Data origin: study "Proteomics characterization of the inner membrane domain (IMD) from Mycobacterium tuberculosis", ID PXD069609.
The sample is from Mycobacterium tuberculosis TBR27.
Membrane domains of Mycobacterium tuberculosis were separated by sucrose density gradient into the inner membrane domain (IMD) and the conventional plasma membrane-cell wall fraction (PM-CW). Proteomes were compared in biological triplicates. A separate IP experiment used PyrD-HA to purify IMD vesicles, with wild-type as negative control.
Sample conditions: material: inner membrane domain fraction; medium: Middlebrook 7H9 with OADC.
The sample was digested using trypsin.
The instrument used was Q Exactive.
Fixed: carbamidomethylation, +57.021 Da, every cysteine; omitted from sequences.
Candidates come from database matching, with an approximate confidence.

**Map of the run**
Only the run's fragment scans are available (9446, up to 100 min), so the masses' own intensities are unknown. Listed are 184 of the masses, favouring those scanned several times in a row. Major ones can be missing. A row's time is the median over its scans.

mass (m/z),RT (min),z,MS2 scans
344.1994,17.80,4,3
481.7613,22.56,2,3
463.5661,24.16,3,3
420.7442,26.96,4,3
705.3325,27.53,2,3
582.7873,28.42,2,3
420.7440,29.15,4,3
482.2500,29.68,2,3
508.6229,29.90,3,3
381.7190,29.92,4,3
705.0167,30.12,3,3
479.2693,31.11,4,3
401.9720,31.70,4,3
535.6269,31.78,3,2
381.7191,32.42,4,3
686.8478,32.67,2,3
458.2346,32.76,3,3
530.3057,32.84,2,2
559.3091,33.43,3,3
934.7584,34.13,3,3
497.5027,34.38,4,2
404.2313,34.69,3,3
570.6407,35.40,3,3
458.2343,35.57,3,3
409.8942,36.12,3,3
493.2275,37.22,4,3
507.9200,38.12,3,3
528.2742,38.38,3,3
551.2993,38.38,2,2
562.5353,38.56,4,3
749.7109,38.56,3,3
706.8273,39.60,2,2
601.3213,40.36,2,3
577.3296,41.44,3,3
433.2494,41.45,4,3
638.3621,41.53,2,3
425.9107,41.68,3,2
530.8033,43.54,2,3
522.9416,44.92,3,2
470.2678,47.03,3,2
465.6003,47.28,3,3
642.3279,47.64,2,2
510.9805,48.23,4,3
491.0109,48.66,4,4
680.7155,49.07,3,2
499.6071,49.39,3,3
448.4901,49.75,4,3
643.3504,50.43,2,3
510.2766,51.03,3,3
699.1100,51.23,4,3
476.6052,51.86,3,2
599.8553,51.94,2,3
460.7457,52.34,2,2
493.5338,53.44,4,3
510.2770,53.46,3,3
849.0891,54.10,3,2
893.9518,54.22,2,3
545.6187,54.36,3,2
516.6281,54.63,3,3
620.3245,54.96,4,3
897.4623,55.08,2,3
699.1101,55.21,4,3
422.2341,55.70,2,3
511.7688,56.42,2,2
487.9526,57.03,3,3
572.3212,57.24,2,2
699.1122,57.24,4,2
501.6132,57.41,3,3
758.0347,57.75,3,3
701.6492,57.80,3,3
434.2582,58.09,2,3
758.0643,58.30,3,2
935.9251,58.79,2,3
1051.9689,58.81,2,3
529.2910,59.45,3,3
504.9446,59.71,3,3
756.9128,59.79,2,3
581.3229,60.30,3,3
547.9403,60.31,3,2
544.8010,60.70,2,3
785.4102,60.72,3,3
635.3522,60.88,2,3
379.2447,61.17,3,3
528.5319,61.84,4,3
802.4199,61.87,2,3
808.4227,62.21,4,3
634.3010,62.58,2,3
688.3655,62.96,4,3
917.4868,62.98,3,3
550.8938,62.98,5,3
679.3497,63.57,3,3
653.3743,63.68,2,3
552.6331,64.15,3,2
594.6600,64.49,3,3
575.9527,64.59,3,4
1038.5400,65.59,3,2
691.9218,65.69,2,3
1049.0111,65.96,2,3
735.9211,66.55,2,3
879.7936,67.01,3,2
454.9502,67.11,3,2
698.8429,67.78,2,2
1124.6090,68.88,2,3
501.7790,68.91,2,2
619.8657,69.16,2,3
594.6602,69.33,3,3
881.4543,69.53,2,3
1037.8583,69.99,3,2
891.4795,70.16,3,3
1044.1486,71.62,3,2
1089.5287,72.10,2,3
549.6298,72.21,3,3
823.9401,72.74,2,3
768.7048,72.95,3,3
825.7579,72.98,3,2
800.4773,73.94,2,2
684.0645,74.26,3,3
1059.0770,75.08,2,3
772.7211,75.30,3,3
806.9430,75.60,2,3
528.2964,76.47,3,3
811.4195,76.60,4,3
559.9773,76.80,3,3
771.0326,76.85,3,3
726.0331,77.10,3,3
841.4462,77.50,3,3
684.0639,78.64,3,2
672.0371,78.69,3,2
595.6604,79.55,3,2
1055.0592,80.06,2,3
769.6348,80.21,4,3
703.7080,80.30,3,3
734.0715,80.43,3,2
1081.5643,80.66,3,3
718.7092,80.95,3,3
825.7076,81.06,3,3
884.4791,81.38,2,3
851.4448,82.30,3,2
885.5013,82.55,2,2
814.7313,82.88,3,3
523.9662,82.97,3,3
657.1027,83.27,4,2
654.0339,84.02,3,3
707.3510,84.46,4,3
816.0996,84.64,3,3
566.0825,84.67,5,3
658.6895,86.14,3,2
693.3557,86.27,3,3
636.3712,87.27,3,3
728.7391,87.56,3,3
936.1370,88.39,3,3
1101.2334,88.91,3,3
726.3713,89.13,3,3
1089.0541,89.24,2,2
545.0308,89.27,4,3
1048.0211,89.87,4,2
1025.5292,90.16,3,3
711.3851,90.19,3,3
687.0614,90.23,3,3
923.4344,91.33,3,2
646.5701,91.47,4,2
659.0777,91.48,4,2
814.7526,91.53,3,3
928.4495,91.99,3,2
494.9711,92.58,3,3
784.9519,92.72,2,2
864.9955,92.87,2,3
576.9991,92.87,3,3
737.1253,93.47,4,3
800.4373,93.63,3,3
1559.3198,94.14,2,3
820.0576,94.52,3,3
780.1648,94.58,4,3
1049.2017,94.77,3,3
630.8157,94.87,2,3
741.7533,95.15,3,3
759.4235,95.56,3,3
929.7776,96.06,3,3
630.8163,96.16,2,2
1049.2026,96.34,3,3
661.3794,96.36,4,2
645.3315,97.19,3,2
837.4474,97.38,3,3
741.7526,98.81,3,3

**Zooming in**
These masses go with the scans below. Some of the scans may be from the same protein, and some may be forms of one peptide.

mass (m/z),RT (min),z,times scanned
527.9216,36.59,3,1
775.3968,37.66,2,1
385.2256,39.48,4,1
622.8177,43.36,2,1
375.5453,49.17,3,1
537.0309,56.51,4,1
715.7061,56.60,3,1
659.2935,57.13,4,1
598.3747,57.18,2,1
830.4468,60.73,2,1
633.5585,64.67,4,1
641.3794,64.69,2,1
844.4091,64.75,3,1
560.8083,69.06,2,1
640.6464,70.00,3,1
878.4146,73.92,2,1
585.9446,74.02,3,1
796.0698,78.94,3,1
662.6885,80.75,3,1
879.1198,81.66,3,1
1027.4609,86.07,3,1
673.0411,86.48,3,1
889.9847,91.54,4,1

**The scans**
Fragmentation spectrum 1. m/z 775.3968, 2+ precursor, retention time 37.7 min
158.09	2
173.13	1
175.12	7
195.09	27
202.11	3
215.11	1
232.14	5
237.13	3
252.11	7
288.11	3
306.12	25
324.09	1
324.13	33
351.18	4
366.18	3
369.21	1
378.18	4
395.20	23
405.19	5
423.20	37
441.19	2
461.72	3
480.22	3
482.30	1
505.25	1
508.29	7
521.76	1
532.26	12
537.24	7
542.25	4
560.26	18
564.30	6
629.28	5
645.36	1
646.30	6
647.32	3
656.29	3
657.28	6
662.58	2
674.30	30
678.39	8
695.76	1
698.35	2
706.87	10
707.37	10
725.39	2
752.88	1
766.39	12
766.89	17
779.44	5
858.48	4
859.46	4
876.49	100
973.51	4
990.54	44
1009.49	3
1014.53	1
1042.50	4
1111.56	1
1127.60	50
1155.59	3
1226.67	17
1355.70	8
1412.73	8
Ions assigned: 175.12 (y1), 232.14 (y2), 395.20 (y3), 508.29 (y4), 678.39 (y6), 779.44 (y7), 876.49 (y8), 990.54 (y9), 1127.60 (y10), 564.30 (y10^2), 1226.67 (y11), 1355.70 (y12), 1412.73 (y13), 706.87 (y13^2), 195.09 (b2), 324.13 (b3), 423.20 (b4), 560.26 (b5), 674.30 (b6), 1042.50 (b10), 521.76 (b10^2), 1155.59 (b11), 158.09 (y1-NH3), 215.11 (y2-NH3), 378.18 (y3-NH3), 858.48 (y8-H2O), 859.46 (y8-NH3), 973.51 (y9-NH3), 698.35 (y13-NH3^2), 306.12 (b3-H2O), 405.19 (b4-H2O), 542.25 (b5-H2O), 656.29 (b6-H2O), 657.28 (b6-NH3), 532.26 (a5), 646.30 (a6), 1014.53 (a10), 766.39 (precursor-H2O^2), 237.13 (int VH), 252.11 (int HN), 351.18 (int VHN), 366.18 (int EVH), 369.21 (int PTGI), 480.22 (int EVHN), 482.30 (int PTGIL), 645.36 (int PTGILY), 707.37 (y13^2 13C), 766.89 (precursor-H2O^2 13C)
What it could be:
1) HGEVHNPTGILYGR (confident, 99%)

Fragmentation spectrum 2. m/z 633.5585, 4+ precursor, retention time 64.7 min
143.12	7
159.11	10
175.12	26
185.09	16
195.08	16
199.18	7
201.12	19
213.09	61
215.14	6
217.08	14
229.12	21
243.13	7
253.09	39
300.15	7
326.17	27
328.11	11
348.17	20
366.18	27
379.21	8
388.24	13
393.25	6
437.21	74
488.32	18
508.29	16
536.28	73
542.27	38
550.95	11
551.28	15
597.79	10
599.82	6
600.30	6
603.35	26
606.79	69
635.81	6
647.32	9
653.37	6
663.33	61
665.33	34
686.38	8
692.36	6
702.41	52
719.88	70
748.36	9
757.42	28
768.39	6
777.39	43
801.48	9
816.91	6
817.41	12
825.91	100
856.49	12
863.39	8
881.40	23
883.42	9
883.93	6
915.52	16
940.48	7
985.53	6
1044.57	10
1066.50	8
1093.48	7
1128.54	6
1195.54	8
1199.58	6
Ions assigned: 175.12 (y1), 388.24 (y3), 542.27 (y9^2), 606.79 (y10^2), 663.33 (y11^2), 719.88 (y12^2), 777.39 (y13^2), 825.91 (y14^2), 550.95 (y14^3), 253.09 (b2), 366.18 (b3), 437.21 (b4), 536.28 (b5), 665.33 (b6), 881.40 (b8), 1093.48 (b10), 1066.50 (y9-NH3), 1195.54 (y10-NH3), 597.79 (y10-H2O^2), 816.91 (y14-H2O^2), 817.41 (y14-NH3^2), 348.17 (b3-H2O), 748.36 (b7-H2O), 863.39 (b8-H2O), 508.29 (a5), 185.09 (int DP-CO), 201.12 (int DL-CO), 213.09 (int DP), 215.14 (int IE-CO), 217.08 (int TD), 229.12 (int DL), 243.13 (int IE), 300.15 (int DLA), 326.17 (int PDL), 328.11 (int DPD), 551.28 (y14^3 13C)
What it could be:
1) HDLAVETDPDLIESANFFEGRR (confident, 99%)

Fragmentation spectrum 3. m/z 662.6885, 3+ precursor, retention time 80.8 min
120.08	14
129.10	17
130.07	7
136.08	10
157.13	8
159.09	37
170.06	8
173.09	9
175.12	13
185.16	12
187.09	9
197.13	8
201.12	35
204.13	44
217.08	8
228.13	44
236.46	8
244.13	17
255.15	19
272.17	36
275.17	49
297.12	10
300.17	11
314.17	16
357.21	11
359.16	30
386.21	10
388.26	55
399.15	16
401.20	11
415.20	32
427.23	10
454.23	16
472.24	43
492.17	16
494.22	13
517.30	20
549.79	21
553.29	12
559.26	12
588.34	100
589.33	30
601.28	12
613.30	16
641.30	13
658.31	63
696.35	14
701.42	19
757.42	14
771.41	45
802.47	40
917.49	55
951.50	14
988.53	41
Ions assigned: 204.13 (y2), 275.17 (y3), 388.26 (y4), 517.30 (y5), 588.34 (y6), 701.42 (y7), 802.47 (y8), 917.49 (y9), 988.53 (y10), 300.17 (b2), 415.20 (b3), 658.31 (b6), 771.41 (b7), 129.10 (y1-H2O), 549.79 (y11-H2O^2), 272.17 (a2), 217.08 (int DT), 228.13 (int VQ), 244.13 (int SGV), 314.17 (int LAE), 357.21 (int SGVI), 359.16 (int DSGV), 401.20 (int ADTL), 159.09 (imm(W)), 589.33 (y6 13C)
What it could be:
1) WLDSGVIVQADTLAELAGK (confident, 99%)

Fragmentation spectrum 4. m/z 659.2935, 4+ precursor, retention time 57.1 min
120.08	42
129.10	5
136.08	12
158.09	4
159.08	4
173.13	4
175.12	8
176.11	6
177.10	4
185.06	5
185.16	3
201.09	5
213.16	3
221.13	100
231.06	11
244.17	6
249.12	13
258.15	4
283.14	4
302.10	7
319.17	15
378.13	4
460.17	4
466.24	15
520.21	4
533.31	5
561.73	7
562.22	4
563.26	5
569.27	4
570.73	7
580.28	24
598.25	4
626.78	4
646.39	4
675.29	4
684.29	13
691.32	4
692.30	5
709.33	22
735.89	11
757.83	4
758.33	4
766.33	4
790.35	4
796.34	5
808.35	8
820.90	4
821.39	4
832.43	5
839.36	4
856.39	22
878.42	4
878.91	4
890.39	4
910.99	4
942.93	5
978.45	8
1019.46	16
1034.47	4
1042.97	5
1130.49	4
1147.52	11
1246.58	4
Ions assigned: 175.12 (y1), 319.17 (y3), 466.24 (y4), 580.28 (y5), 709.33 (y6), 856.39 (y7), 1019.46 (y8), 1147.52 (y9), 1246.58 (y10), 820.90 (y13^2), 878.42 (y14^2), 942.93 (y15^2), 978.45 (y16^2), 1042.97 (y17^2), 249.12 (b2), 808.35 (b14^2), 158.09 (y1-NH3), 563.26 (y5-NH3), 691.32 (y6-H2O), 692.30 (y6-NH3), 839.36 (y7-NH3), 1130.49 (y9-NH3), 1034.47 (y17-NH3^2), 221.13 (a2), 201.09 (int AE), 231.06 (int DD), 302.10 (int DDA), 378.13 (int FDD), 120.08 (imm(F)), 136.08 (imm(Y)), 821.39 (y13^2 13C), 878.91 (y14^2 13C)
What it could be:
1) TFDDAEAEDRHTVQYFENFGSR (confident, 99%)

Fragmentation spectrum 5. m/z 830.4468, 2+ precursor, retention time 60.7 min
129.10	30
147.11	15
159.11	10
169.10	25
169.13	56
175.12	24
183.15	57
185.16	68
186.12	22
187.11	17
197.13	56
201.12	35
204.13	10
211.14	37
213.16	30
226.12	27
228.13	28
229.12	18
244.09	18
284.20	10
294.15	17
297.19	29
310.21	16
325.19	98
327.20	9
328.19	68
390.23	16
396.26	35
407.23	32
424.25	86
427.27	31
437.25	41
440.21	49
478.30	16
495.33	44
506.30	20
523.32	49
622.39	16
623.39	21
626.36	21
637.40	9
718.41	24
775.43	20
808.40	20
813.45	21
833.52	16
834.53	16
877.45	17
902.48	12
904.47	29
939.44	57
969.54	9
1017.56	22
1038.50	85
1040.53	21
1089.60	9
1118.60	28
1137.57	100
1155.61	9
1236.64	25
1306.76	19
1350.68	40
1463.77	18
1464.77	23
Ions assigned: 175.12 (y1), 437.25 (y3), 808.40 (y6), 939.44 (y7), 1038.50 (y8), 1137.57 (y9), 1236.64 (y10), 1350.68 (y11), 1463.77 (y12), 197.13 (b2), 310.21 (b3), 424.25 (b4), 523.32 (b5), 622.39 (b6), 407.23 (b4-NH3), 506.30 (b5-NH3), 169.13 (a2), 396.26 (a4), 495.33 (a5), 325.19 (int PLN), 327.20 (int LNV), 1464.77 (y12 13C)
What it could be:
1) VPLNVVVMQQDYVR (confident, 99%)

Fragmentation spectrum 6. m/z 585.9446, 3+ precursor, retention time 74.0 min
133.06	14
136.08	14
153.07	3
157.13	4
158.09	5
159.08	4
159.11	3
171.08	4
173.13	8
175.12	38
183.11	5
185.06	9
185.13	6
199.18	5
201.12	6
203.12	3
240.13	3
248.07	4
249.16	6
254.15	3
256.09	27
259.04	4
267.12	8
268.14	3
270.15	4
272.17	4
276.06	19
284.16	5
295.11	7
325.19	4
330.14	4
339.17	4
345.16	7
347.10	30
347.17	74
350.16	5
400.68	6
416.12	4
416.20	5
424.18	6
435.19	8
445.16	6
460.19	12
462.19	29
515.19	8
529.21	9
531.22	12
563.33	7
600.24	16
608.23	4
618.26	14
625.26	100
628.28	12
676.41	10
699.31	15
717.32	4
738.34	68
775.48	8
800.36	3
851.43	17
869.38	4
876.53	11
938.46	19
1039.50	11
Ions assigned: 175.12 (y1), 347.17 (y3), 462.19 (y4), 625.26 (y5), 738.34 (y6), 851.43 (y7), 938.46 (y8), 1039.50 (y9), 276.06 (b2), 347.10 (b3), 460.19 (b4), 531.22 (b5), 618.26 (b6), 717.32 (b7), 158.09 (y1-NH3), 330.14 (y3-NH3), 445.16 (y4-NH3), 608.23 (y5-NH3), 600.24 (b6-H2O), 699.31 (b7-H2O), 800.36 (b8-H2O), 248.07 (a2), 157.13 (int AL-CO), 159.08 (int AS), 173.13 (int VT-CO), 183.11 (int VT-H2O), 185.13 (int AL), 201.12 (int VT), 345.16 (int CAL), 416.20 (int CALA), 136.08 (imm(Y))
What it could be:
1) DCALASVTSLIYDGDR (confident, 99%)

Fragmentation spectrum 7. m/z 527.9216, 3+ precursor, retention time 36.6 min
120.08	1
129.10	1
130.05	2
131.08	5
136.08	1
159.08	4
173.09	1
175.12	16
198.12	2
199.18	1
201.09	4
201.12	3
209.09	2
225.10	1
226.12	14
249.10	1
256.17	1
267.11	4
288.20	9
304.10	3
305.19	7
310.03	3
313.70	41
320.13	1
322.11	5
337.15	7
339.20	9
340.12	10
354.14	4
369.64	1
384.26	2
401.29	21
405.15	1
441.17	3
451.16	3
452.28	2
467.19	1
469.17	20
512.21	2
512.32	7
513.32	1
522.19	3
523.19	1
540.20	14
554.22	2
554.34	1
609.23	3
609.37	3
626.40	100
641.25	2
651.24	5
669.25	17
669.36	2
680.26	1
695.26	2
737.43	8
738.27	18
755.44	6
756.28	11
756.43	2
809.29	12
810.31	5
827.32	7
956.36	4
Ions assigned: 175.12 (y1), 288.20 (y2), 401.29 (y3), 626.40 (y5), 313.70 (y5^2), 755.44 (y6), 340.12 (b3), 469.17 (b4), 540.20 (b5), 669.25 (b6), 756.28 (b7), 827.32 (b8), 956.36 (b9), 384.26 (y3-NH3), 512.32 (y4-NH3), 609.37 (y5-NH3), 305.19 (y5-NH3^2), 737.43 (y6-H2O), 322.11 (b3-H2O), 451.16 (b4-H2O), 522.19 (b5-H2O), 651.24 (b6-H2O), 738.27 (b7-H2O), 369.64 (b7-H2O^2), 405.15 (b8-H2O^2), 441.17 (a4), 512.21 (a5), 641.25 (a6), 131.08 (int SA-CO), 159.08 (int SA), 173.09 (int EA-CO), 198.12 (int PQ-CO), 201.09 (int EA), 225.10 (int SH), 226.12 (int PQ), 249.10 (int HE-H2O), 267.11 (int HE), 339.20 (int PQL), 354.14 (int SHE), 452.28 (int PQLI), 467.19 (int HEAE), 513.32 (y4-NH3 13C)
What it could be:
1) DSHEAESAEPQLIR (confident, 99%)

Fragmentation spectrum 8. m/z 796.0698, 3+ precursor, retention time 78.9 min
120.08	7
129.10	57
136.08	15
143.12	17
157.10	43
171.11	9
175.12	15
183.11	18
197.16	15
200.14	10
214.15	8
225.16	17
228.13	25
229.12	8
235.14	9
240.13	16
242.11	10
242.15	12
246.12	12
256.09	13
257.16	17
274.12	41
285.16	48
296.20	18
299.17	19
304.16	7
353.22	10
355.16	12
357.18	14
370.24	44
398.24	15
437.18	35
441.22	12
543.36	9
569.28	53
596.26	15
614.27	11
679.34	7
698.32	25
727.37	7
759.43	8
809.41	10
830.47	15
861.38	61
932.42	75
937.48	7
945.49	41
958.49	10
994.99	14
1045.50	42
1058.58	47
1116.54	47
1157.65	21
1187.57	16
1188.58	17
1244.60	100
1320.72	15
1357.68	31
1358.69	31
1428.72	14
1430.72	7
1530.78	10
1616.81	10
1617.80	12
Ions assigned: 175.12 (y1), 304.16 (y2), 441.22 (y3), 569.28 (y5), 698.32 (y6), 861.38 (y7), 932.42 (y8), 1045.50 (y9), 1116.54 (y10), 1187.57 (y11), 1244.60 (y12), 1357.68 (y13), 679.34 (y13^2), 1428.72 (y14), 1616.81 (y16), 937.48 (y19^2), 994.99 (y20^2), 157.10 (b2), 228.13 (b3), 285.16 (b4), 398.24 (b5), 958.49 (b11), 129.10 (a2), 200.14 (a3), 257.16 (a4), 370.24 (a5), 143.12 (int VA-CO), 171.11 (int VA), 229.12 (int ID), 242.15 (int AGI), 357.18 (int AGID), 136.08 (imm(Y)), 1188.58 (y11 13C), 1358.69 (y13 13C), 1617.80 (y16 13C)
What it could be:
1) GVAGIDGTVSTAIGAALAYEGAHER (confident, 99%)

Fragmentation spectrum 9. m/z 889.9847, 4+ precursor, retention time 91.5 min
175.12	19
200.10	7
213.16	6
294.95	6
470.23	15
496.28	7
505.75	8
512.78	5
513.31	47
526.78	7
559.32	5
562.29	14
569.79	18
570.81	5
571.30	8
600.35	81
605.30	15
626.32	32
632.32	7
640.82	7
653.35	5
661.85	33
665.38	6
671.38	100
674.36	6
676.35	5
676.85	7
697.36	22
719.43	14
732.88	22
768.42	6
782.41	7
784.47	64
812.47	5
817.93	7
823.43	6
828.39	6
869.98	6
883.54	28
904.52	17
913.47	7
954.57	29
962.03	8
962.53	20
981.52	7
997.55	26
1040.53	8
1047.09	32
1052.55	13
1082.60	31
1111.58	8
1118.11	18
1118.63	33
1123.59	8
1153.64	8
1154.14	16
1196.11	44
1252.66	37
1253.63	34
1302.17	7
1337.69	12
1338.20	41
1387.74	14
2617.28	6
Ions assigned: 175.12 (y1), 513.31 (y4), 600.35 (y5), 671.38 (y6), 784.47 (y7), 883.54 (y8), 954.57 (y9), 719.43 (y13^2), 812.47 (y15^2), 904.52 (y17^2), 962.03 (y18^2), 997.55 (y19^2), 1047.09 (y20^2), 1082.60 (y21^2), 1118.11 (y22^2), 1153.64 (y23^2), 665.38 (b6), 823.43 (b8), 981.52 (b10), 1052.55 (b11), 526.78 (b11^2), 1123.59 (b12), 562.29 (b12^2), 626.32 (b13^2), 661.85 (b14^2), 697.36 (b15^2), 732.88 (b16^2), 782.41 (b17^2), 817.93 (b18^2), 1196.11 (b25^2), 1252.66 (b26^2), 1302.17 (b27^2), 1337.69 (b28^2), 496.28 (y4-NH3), 768.42 (y14-NH3^2), 200.10 (int AQ), 213.16 (int IV), 1118.63 (y22^2 13C), 1154.14 (y23^2 13C)
What it could be:
1) LPGFHLSATGAAQAAAVADALADRDIVAVIASPLQR (confident, 99%)

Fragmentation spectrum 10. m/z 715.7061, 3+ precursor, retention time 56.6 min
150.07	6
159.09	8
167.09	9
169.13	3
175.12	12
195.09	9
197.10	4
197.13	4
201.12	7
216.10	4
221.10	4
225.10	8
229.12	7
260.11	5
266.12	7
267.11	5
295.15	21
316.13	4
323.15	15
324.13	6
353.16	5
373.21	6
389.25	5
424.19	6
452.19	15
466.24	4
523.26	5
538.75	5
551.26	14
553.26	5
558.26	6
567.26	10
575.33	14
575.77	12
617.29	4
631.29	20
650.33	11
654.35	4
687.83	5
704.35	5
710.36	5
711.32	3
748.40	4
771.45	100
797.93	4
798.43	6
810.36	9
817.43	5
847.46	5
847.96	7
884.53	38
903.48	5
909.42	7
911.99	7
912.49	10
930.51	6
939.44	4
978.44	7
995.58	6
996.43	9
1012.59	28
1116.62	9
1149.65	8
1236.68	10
Ions assigned: 175.12 (y1), 389.25 (y3), 575.33 (y4), 771.45 (y6), 884.53 (y7), 1012.59 (y8), 1149.65 (y9), 1236.68 (y10), 748.40 (y12^2), 797.93 (y13^2), 847.46 (y14^2), 911.99 (y15^2), 323.15 (b4), 452.19 (b5), 551.26 (b6), 650.33 (b7), 810.36 (b8), 909.42 (b9), 567.26 (b11^2), 631.29 (b12^2), 687.83 (b13^2), 995.58 (y8-NH3), 903.48 (y15-NH3^2), 978.44 (b10-H2O), 558.26 (b11-H2O^2), 295.15 (a4), 424.19 (a5), 523.26 (a6), 167.09 (int GH-CO), 169.13 (int PV-CO), 195.09 (int GH), 197.10 (int SH-CO), 197.13 (int PV), 201.12 (int EV-CO), 225.10 (int SH), 229.12 (int EV), 260.11 (int VC), 266.12 (int HQ), 267.11 (int HE), 324.13 (int GHE), 353.16 (int SHQ), 466.24 (int SHQL), 159.09 (imm(W)), 798.43 (y13^2 13C), 847.96 (y14^2 13C), 912.49 (y15^2 13C)
What it could be:
1) GAGHEVVCVSHQLPVWTLR (confident, 99%)

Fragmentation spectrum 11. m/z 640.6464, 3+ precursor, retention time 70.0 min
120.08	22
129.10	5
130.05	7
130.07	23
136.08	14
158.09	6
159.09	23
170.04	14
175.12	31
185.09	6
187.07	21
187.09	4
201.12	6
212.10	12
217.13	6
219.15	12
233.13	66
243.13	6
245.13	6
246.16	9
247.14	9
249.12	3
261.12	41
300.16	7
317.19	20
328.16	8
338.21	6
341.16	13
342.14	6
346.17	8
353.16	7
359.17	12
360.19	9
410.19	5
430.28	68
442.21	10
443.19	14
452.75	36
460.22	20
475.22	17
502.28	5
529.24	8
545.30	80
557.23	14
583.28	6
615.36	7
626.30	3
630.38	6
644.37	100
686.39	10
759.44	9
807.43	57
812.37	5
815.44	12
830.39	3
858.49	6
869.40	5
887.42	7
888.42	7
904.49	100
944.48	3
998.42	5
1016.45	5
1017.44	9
Ions assigned: 175.12 (y1), 246.16 (y2), 317.19 (y3), 430.28 (y4), 545.30 (y5), 644.37 (y6), 807.43 (y7), 904.49 (y8), 452.75 (y8^2), 212.10 (b2), 359.17 (b3), 460.22 (b4), 1016.45 (b9), 158.09 (y1-NH3), 341.16 (b3-H2O), 342.14 (b3-NH3), 442.21 (b4-H2O), 443.19 (b4-NH3), 626.30 (b6-H2O), 812.37 (b7-H2O), 869.40 (b8-H2O), 185.09 (int PS), 187.07 (int GE), 217.13 (int PF-CO), 233.13 (int PY-CO), 245.13 (int PF), 249.12 (int FT), 261.12 (int PY), 300.16 (int DIA), 328.16 (int PFT-H2O), 346.17 (int PFT), 360.19 (int PYV), 475.22 (int PYVD), 557.23 (int PSWGE), 120.08 (imm(F)), 136.08 (imm(Y)), 159.09 (imm(W))
What it could be:
1) NPFTPSWGEPYVDIAAR (confident, 99%)

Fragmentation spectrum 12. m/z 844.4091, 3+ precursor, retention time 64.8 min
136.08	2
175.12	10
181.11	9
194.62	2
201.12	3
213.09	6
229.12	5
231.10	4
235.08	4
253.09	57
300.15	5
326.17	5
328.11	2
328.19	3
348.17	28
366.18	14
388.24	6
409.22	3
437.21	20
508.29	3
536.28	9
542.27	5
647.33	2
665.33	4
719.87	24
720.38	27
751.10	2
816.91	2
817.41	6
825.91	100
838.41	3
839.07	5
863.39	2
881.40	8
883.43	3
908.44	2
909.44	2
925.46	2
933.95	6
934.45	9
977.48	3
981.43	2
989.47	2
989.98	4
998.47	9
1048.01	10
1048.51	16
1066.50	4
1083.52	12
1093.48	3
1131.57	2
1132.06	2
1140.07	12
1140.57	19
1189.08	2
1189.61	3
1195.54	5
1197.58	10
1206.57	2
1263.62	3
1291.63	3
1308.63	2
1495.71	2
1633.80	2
The same neutral mass as scan 2, in a different charge state and at about the same time. Recurring here: that scan's b6, b8, b10, y1, y3, y9^2, y12^2 and y14^2.
Ions assigned: 175.12 (y1), 388.24 (y3), 194.62 (y3^2), 925.46 (y7), 1083.52 (y9), 542.27 (y9^2), 719.87 (y12^2), 825.91 (y14^2), 883.43 (y15^2), 933.95 (y16^2), 998.47 (y17^2), 1048.01 (y18^2), 1140.07 (y20^2), 1197.58 (y21^2), 253.09 (b2), 366.18 (b3), 437.21 (b4), 536.28 (b5), 665.33 (b6), 881.40 (b8), 1093.48 (b10), 1206.57 (b11), 908.44 (y7-NH3), 1066.50 (y9-NH3), 1195.54 (y10-NH3), 1308.63 (y11-NH3), 1633.80 (y14-NH3), 816.91 (y14-H2O^2), 817.41 (y14-NH3^2), 989.47 (y17-H2O^2), 1189.08 (y21-NH3^2), 235.08 (b2-H2O), 348.17 (b3-H2O), 863.39 (b8-H2O), 409.22 (a4), 508.29 (a5), 838.41 (precursor-H2O^3), 201.12 (int DL-CO), 213.09 (int DP), 229.12 (int DL), 231.10 (int ET), 300.15 (int DLA), 326.17 (int PDL), 328.11 (int DPD), 720.38 (y12^2 13C), 934.45 (y16^2 13C), 989.98 (y17-H2O^2 13C), 1048.51 (y18^2 13C), 1140.57 (y20^2 13C)
What it could be:
1) HDLAVETDPDLIESANFFEGRR (confident, 99%)

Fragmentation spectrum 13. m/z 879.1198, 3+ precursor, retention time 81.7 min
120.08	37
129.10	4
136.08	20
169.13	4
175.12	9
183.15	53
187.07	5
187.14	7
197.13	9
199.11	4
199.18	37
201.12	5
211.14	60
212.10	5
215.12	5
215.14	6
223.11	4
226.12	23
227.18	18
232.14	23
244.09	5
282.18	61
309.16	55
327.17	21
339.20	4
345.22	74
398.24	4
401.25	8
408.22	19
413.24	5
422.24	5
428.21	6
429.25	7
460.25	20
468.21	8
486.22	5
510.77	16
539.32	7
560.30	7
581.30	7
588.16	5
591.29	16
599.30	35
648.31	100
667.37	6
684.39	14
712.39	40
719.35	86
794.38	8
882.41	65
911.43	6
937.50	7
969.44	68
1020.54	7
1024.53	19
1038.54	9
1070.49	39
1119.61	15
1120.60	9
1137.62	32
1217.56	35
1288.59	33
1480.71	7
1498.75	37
Ions assigned: 175.12 (y1), 232.14 (y2), 345.22 (y3), 460.25 (y4), 591.29 (y5), 648.31 (y6), 719.35 (y7), 882.41 (y8), 969.44 (y9), 1070.49 (y10), 1217.56 (y11), 1288.59 (y12), 1498.75 (y14), 227.18 (b2), 413.24 (b4), 599.30 (b6), 712.39 (b7), 937.50 (b9), 1038.54 (b10), 1137.62 (b11), 215.12 (y2-NH3), 1480.71 (y14-H2O), 581.30 (b6-H2O), 1020.54 (b10-H2O), 1119.61 (b11-H2O), 1120.60 (b11-NH3), 199.18 (a2), 684.39 (a7), 169.13 (int VP-CO), 183.15 (int LP-CO), 187.07 (int GE), 197.13 (int VP), 201.12 (int TV), 211.14 (int LP), 226.12 (int PQ), 244.09 (int GEG), 282.18 (int PLA), 309.16 (int PQT-H2O), 327.17 (int PQT), 339.20 (int LPQ), 429.25 (int PLAF), 120.08 (imm(F)), 136.08 (imm(Y))
What it could be:
1) LIGEGELPQTVPLAFTSYAGMDIGR (confident, 99%)

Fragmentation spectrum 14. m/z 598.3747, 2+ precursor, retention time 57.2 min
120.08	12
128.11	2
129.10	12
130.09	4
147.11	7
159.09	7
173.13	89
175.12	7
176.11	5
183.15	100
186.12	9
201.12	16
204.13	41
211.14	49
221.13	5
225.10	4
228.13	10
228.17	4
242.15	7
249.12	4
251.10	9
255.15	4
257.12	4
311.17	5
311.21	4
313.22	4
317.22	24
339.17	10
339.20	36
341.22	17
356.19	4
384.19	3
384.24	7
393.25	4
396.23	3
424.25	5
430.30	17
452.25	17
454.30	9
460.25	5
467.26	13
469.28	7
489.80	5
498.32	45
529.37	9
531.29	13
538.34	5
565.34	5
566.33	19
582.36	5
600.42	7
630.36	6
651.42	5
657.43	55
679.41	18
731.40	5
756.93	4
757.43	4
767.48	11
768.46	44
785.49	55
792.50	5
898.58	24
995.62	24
Ions assigned: 147.11 (y1), 204.13 (y2), 317.22 (y3), 430.30 (y4), 529.37 (y5), 657.43 (y7), 785.49 (y8), 393.25 (y8^2), 898.58 (y9), 995.62 (y10), 498.32 (y10^2), 201.12 (b2), 129.10 (y1-H2O), 130.09 (y1-NH3), 186.12 (y2-H2O), 768.46 (y8-NH3), 489.80 (y10-NH3^2), 173.13 (a2), 183.15 (int IP-CO), 211.14 (int IP), 228.13 (int GAV), 242.15 (int LQ), 257.12 (int QGA), 339.20 (int PLQ), 341.22 (int GAVL), 356.19 (int QGAV), 396.23 (int PLQG), 467.26 (int PLQGA), 566.33 (int PLQGAV)
What it could be:
1) SIPLQGAVLIGK (confident, 99%)

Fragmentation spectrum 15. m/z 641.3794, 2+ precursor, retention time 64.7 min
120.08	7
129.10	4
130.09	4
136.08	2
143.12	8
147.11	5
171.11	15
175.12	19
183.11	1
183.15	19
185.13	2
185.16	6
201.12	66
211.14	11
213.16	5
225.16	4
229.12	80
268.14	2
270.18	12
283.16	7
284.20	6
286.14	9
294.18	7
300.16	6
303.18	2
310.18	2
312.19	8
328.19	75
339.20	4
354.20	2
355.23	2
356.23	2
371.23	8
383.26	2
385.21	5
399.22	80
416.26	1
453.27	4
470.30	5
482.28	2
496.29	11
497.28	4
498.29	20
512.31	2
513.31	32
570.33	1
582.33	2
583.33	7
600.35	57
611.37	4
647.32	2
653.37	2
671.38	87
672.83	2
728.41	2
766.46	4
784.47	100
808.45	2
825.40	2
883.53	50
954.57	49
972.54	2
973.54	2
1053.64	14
Against scan 9, this peptide measures about 2275.17 Da lighter. Shared peaks include that scan's y1, y4, y5, y6, y7, y8 and y9.
Ions assigned: 175.12 (y1), 303.18 (y2), 416.26 (y3), 513.31 (y4), 600.35 (y5), 671.38 (y6), 784.47 (y7), 883.53 (y8), 954.57 (y9), 1053.64 (y10), 229.12 (b2), 328.19 (b3), 399.22 (b4), 498.29 (b5), 611.37 (b6), 496.29 (y4-NH3), 582.33 (y5-H2O), 583.33 (y5-NH3), 653.37 (y6-H2O), 766.46 (y7-H2O), 310.18 (b3-H2O), 201.12 (a2), 371.23 (a4), 470.30 (a5), 143.12 (int VA-CO), 171.11 (int VA), 183.15 (int PL-CO), 185.13 (int IA), 185.16 (int IV-CO), 211.14 (int PL), 213.16 (int IV), 270.18 (int VAV), 284.20 (int IVA), 339.20 (int PLQ), 355.23 (int AVIA), 383.26 (int IVAV)
What it could be:
1) DIVAVIASPLQR (confident, 99%)

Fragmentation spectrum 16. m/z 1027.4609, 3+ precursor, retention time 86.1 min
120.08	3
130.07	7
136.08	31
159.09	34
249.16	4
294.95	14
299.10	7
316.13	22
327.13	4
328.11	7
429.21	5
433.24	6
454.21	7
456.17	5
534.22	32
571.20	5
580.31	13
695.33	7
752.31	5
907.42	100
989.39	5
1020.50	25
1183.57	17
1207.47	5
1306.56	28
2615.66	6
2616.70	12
Ions assigned: 433.24 (y4), 580.31 (y5), 695.33 (y6), 907.42 (y8), 454.21 (y8^2), 1020.50 (y9), 1183.57 (y10), 752.31 (b7), 1207.47 (b11), 1306.56 (b12), 316.13 (int WE), 327.13 (int YY), 328.11 (int DPD), 429.21 (int WEL), 456.17 (int DPDQ), 534.22 (int PGTYD), 120.08 (imm(F)), 136.08 (imm(Y)), 159.09 (imm(W))
What it could be:
1) FAPGTYDPDQDVWELYYLPDDFSQAK (fairly confident, 90%)

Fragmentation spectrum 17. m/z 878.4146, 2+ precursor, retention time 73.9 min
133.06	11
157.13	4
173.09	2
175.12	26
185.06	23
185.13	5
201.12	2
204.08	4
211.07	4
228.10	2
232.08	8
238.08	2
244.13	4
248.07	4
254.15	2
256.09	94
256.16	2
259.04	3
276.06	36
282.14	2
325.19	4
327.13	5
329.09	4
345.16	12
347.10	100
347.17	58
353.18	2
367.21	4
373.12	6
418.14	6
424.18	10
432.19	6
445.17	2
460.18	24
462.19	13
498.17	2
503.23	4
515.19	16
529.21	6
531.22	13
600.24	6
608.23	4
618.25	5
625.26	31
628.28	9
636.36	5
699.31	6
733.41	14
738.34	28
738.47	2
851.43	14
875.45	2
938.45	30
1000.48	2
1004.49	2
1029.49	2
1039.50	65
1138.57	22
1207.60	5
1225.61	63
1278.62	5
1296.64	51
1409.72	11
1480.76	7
The same neutral mass as scan 6, in a different charge state and at about the same time. Shared peaks include that scan's y1, y3, y4, y5, y6, y7, y8 and y9.
Ions assigned: 175.12 (y1), 347.17 (y3), 462.19 (y4), 625.26 (y5), 738.34 (y6), 851.43 (y7), 938.45 (y8), 1039.50 (y9), 1138.57 (y10), 1225.61 (y11), 1296.64 (y12), 1409.72 (y13), 1480.76 (y14), 276.06 (b2), 347.10 (b3), 460.18 (b4), 531.22 (b5), 618.25 (b6), 445.17 (y4-NH3), 608.23 (y5-NH3), 1207.60 (y11-H2O), 1278.62 (y12-H2O), 329.09 (b3-H2O), 600.24 (b6-H2O), 699.31 (b7-H2O), 1000.48 (b10-H2O), 248.07 (a2), 432.19 (a4), 503.23 (a5), 157.13 (int AL-CO), 185.13 (int AL), 201.12 (int VT), 204.08 (int CA-CO), 232.08 (int CA), 256.16 (int ALA), 345.16 (int CAL)
What it could be:
1) DCALASVTSLIYDGDR (confident, 99%)

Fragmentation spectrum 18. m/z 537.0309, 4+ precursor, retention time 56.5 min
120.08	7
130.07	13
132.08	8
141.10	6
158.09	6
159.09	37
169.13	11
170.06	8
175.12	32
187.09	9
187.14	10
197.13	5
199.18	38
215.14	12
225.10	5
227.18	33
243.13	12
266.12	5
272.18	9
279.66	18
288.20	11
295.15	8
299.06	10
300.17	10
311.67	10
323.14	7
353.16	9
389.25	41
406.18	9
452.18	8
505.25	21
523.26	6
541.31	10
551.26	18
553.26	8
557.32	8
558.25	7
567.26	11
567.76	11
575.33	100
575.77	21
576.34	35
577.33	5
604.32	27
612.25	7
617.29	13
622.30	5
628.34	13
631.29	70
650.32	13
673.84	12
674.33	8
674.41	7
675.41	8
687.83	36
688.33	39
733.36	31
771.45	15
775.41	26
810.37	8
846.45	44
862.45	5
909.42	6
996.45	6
The same neutral mass as scan 10, at another charge and at about the same time. Shared peaks include that scan's b9, b11^2, b12^2, b13^2, y1, y3, y4 and y6.
Ions assigned: 175.12 (y1), 288.20 (y2), 389.25 (y3), 575.33 (y4), 771.45 (y6), 323.14 (b4), 551.26 (b6), 650.32 (b7), 909.42 (b9), 996.45 (b10), 567.26 (b11^2), 631.29 (b12^2), 687.83 (b13^2), 557.32 (y4-H2O), 279.66 (y4-NH3^2), 558.25 (b11-H2O^2), 158.09 (a3), 295.15 (a4), 523.26 (a6), 169.13 (int PV-CO), 187.14 (int TL-CO), 197.13 (int PV), 215.14 (int TL), 225.10 (int SH), 266.12 (int HQ), 353.16 (int SHQ), 159.09 (imm(W)), 567.76 (b11^2 13C), 576.34 (y4 13C), 688.33 (b13^2 13C)
What it could be:
1) GAGHEVVCVSHQLPVWTLR (confident, 99%)

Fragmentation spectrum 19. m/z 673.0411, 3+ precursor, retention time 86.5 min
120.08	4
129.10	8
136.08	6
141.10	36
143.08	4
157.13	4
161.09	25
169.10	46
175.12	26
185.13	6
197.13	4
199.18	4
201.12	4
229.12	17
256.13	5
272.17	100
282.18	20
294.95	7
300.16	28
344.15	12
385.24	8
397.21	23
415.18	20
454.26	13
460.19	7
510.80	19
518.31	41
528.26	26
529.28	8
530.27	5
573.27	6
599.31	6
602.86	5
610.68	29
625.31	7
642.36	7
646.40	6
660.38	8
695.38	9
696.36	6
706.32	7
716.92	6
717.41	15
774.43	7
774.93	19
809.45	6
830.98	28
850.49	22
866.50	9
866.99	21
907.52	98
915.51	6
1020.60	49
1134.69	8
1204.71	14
Ions assigned: 175.12 (y1), 518.31 (y4), 646.40 (y5), 850.49 (y7), 907.52 (y8), 454.26 (y8^2), 1020.60 (y9), 510.80 (y9^2), 1204.71 (y11), 602.86 (y11^2), 660.38 (y12^2), 716.92 (y13^2), 774.43 (y14^2), 830.98 (y15^2), 866.50 (y16^2), 161.09 (a2), 141.10 (int PA-CO), 157.13 (int AL-CO), 169.10 (int PA), 185.13 (int AL), 197.13 (int PV), 201.12 (int LD-CO), 229.12 (int LD), 256.13 (int SPA), 282.18 (int PAL), 300.16 (int ALD), 344.15 (int DLD), 397.21 (int PALD), 415.18 (int DLDA), 625.31 (int PALDLD), 120.08 (imm(F))
What it could be:
1) TSPALDLDALIGGFKPVFR (confident, 99%)

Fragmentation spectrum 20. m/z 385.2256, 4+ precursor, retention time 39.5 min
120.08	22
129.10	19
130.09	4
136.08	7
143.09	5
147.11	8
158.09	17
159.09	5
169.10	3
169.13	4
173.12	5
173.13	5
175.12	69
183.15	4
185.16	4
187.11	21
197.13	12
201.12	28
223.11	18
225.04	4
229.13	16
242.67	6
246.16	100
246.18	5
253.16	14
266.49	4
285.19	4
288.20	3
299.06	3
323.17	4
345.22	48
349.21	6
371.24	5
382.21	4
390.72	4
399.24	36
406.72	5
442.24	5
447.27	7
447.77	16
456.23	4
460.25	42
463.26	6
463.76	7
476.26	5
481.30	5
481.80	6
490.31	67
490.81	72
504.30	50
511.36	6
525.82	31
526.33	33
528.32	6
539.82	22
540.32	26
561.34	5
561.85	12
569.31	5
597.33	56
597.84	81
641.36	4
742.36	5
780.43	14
Ions assigned: 175.12 (y1), 246.16 (y2), 345.22 (y3), 173.12 (y3^2), 460.25 (y4), 399.24 (b3), 641.36 (b5), 266.49 (b6^3), 447.77 (b7^2), 504.30 (b8^2), 539.82 (b9^2), 597.33 (b10^2), 158.09 (y1-NH3), 229.13 (y2-NH3), 442.24 (y4-H2O), 253.16 (b2-NH3), 382.21 (b3-NH3), 780.43 (b6-NH3), 390.72 (b6-NH3^2), 371.24 (a3), 540.32 (b9^2 13C), 597.84 (b10^2 13C)
What it could be:
1) IRELERPLADVAR (confident, 99%)

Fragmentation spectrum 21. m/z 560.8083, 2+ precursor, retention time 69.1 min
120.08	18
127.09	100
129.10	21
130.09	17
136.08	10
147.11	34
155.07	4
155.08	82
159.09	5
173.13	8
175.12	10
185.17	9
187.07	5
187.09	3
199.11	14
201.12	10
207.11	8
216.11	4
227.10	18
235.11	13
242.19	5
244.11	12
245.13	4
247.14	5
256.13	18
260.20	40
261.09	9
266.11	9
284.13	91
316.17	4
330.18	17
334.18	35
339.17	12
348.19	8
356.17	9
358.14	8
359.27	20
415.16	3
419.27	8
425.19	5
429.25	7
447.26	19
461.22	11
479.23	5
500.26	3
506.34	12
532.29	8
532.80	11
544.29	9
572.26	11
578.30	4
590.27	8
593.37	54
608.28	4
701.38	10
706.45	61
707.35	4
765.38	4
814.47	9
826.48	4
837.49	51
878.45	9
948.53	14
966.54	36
Ions assigned: 147.11 (y1), 260.20 (y2), 359.27 (y3), 506.34 (y4), 593.37 (y5), 706.45 (y6), 837.49 (y7), 966.54 (y8), 532.29 (y9^2), 155.08 (b2), 284.13 (b3), 415.16 (b4), 129.10 (y1-H2O), 130.09 (y1-NH3), 242.19 (y2-H2O), 948.53 (y8-H2O), 266.11 (b3-H2O), 127.09 (a2), 256.13 (a3), 173.13 (int LS-CO), 199.11 (int PE-CO), 201.12 (int LS), 207.11 (int SF-CO), 227.10 (int PE), 235.11 (int SF), 245.13 (int ML), 247.14 (int FV), 261.09 (int EM), 316.17 (int SFV-H2O), 330.18 (int LSF-H2O), 334.18 (int SFV), 348.19 (int LSF), 358.14 (int PEM), 447.26 (int LSFV), 479.23 (int MLSF), 120.08 (imm(F))
What it could be:
1) GPEMLSFVLK (confident, 99%)

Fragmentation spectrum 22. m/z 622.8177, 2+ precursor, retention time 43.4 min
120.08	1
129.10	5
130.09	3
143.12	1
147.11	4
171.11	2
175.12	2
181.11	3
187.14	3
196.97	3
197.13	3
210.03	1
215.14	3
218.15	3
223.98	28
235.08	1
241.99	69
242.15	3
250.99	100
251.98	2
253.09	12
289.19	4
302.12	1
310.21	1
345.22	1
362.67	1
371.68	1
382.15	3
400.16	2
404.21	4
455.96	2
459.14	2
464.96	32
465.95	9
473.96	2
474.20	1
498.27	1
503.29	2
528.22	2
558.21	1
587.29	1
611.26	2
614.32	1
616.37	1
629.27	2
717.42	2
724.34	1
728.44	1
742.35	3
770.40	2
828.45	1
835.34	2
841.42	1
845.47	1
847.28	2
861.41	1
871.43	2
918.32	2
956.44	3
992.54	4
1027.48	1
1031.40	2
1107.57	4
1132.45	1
Ions assigned: 147.11 (y1), 218.15 (y2), 289.19 (y3), 404.21 (y4), 616.37 (y6), 717.42 (y7), 845.47 (y8), 992.54 (y9), 1107.57 (y10), 253.09 (b2), 400.16 (b3), 528.22 (b4), 629.27 (b5), 742.35 (b6), 371.68 (b6^2), 841.42 (b7), 956.44 (b8), 1027.48 (b9), 129.10 (y1-H2O), 130.09 (y1-NH3), 828.45 (y8-NH3), 235.08 (b2-H2O), 382.15 (b3-H2O), 611.26 (b5-H2O), 724.34 (b6-H2O), 362.67 (b6-H2O^2), 120.08 (imm(F))
What it could be:
1) HDFQTLVDAAK (confident, 99%)

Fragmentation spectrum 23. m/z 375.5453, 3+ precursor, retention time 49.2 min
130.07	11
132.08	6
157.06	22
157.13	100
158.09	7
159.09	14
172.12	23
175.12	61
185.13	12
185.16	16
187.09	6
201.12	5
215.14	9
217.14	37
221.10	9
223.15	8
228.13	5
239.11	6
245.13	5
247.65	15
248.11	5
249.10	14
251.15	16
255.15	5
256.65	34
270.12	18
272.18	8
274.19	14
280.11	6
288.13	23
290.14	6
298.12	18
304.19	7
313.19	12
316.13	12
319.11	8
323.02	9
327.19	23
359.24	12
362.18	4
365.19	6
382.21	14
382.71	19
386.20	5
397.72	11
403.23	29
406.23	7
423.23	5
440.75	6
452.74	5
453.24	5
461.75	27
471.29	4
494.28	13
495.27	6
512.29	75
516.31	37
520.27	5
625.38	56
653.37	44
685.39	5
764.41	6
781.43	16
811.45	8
Ions assigned: 175.12 (y1), 274.19 (y2), 512.29 (y4), 256.65 (y4^2), 625.38 (y5), 313.19 (y5^2), 811.45 (y6), 406.23 (y6^2), 185.13 (b2), 158.09 (y1-NH3), 494.28 (y4-H2O), 247.65 (y4-H2O^2), 304.19 (y5-H2O^2), 397.72 (y6-NH3^2), 461.75 (y7-H2O^2), 157.13 (a2), 201.12 (int TV), 221.10 (int HT-H2O), 223.15 (int LH-CO), 239.11 (int HT), 251.15 (int LH), 288.13 (int EW-CO), 298.12 (int EW-H2O), 316.13 (int EW), 159.09 (imm(W))
What it could be:
1) AIEWLHTVR (confident, 99%)

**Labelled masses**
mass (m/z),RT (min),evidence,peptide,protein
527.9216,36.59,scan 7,DSHEAESAEPQLIR,kstD
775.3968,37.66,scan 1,HGEVHNPTGILYGR,Rv0525 (or a close relative)
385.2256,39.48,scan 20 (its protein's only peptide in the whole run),IRELERPLADVAR,DUF3060 domain-containing protein (A0A045J3N0) (rests on one peptide)
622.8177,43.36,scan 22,HDFQTLVDAAK,atsB
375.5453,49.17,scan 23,AIEWLHTVR,atsB
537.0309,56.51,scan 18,GAGHEVVCVSHQLPVWTLR,Rv0525 (or a close relative)
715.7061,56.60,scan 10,GAGHEVVCVSHQLPVWTLR,Rv0525 (or a close relative)
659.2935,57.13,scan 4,TFDDAEAEDRHTVQYFENFGSR,atsB
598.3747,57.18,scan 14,SIPLQGAVLIGK,atsB
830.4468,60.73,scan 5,VPLNVVVMQQDYVR,kstD
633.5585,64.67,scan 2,HDLAVETDPDLIESANFFEGRR,Rv0525
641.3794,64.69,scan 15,DIVAVIASPLQR,Rv0525 (or a close relative)
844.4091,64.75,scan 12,HDLAVETDPDLIESANFFEGRR,Rv0525
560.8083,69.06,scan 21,GPEMLSFVLK,kstD
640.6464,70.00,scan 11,NPFTPSWGEPYVDIAAR,Rv0525 (or a close relative)
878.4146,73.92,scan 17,DCALASVTSLIYDGDR,Rv0525 (or a close relative)
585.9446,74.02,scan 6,DCALASVTSLIYDGDR,Rv0525 (or a close relative)
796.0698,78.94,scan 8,GVAGIDGTVSTAIGAALAYEGAHER,menD
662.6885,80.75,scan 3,WLDSGVIVQADTLAELAGK,kstD
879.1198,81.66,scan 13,LIGEGELPQTVPLAFTSYAGMDIGR,atsB
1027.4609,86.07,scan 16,FAPGTYDPDQDVWELYYLPDDFSQAK,atsB
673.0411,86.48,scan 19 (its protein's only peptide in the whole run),TSPALDLDALIGGFKPVFR,Mce family protein Mce1B (A0A2I7W2V7) (rests on one peptide)
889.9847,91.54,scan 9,LPGFHLSATGAAQAAAVADALADRDIVAVIASPLQR,Rv0525 (or a close relative)

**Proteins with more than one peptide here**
- Scans 1, 2, 6, 9, 10, 11, 12, 15, 17 and 18: 7 peptides of Uncharacterized protein Rv0525 (Rv0525, O06391). These scans cover residues 12-61, 73-94, 113-129, 141-159 and 175-190 of its 202 residues. 6 of the peptides could also come from a close relative.
- Scans 3, 5, 7 and 21: 4 peptides of 3-oxosteroid 1-dehydrogenase (kstD, P71864). These scans cover residues 95-104, 157-170, 246-259 and 410-428 of its 563 residues.
- Scans 4, 13, 14, 16, 22 and 23: 6 peptides of Arylsulfatase (atsB, A0AB73YJS6). These scans cover residues 22-32, 35-46, 388-396, 657-678, 706-731 and 891-915 of its 970 residues.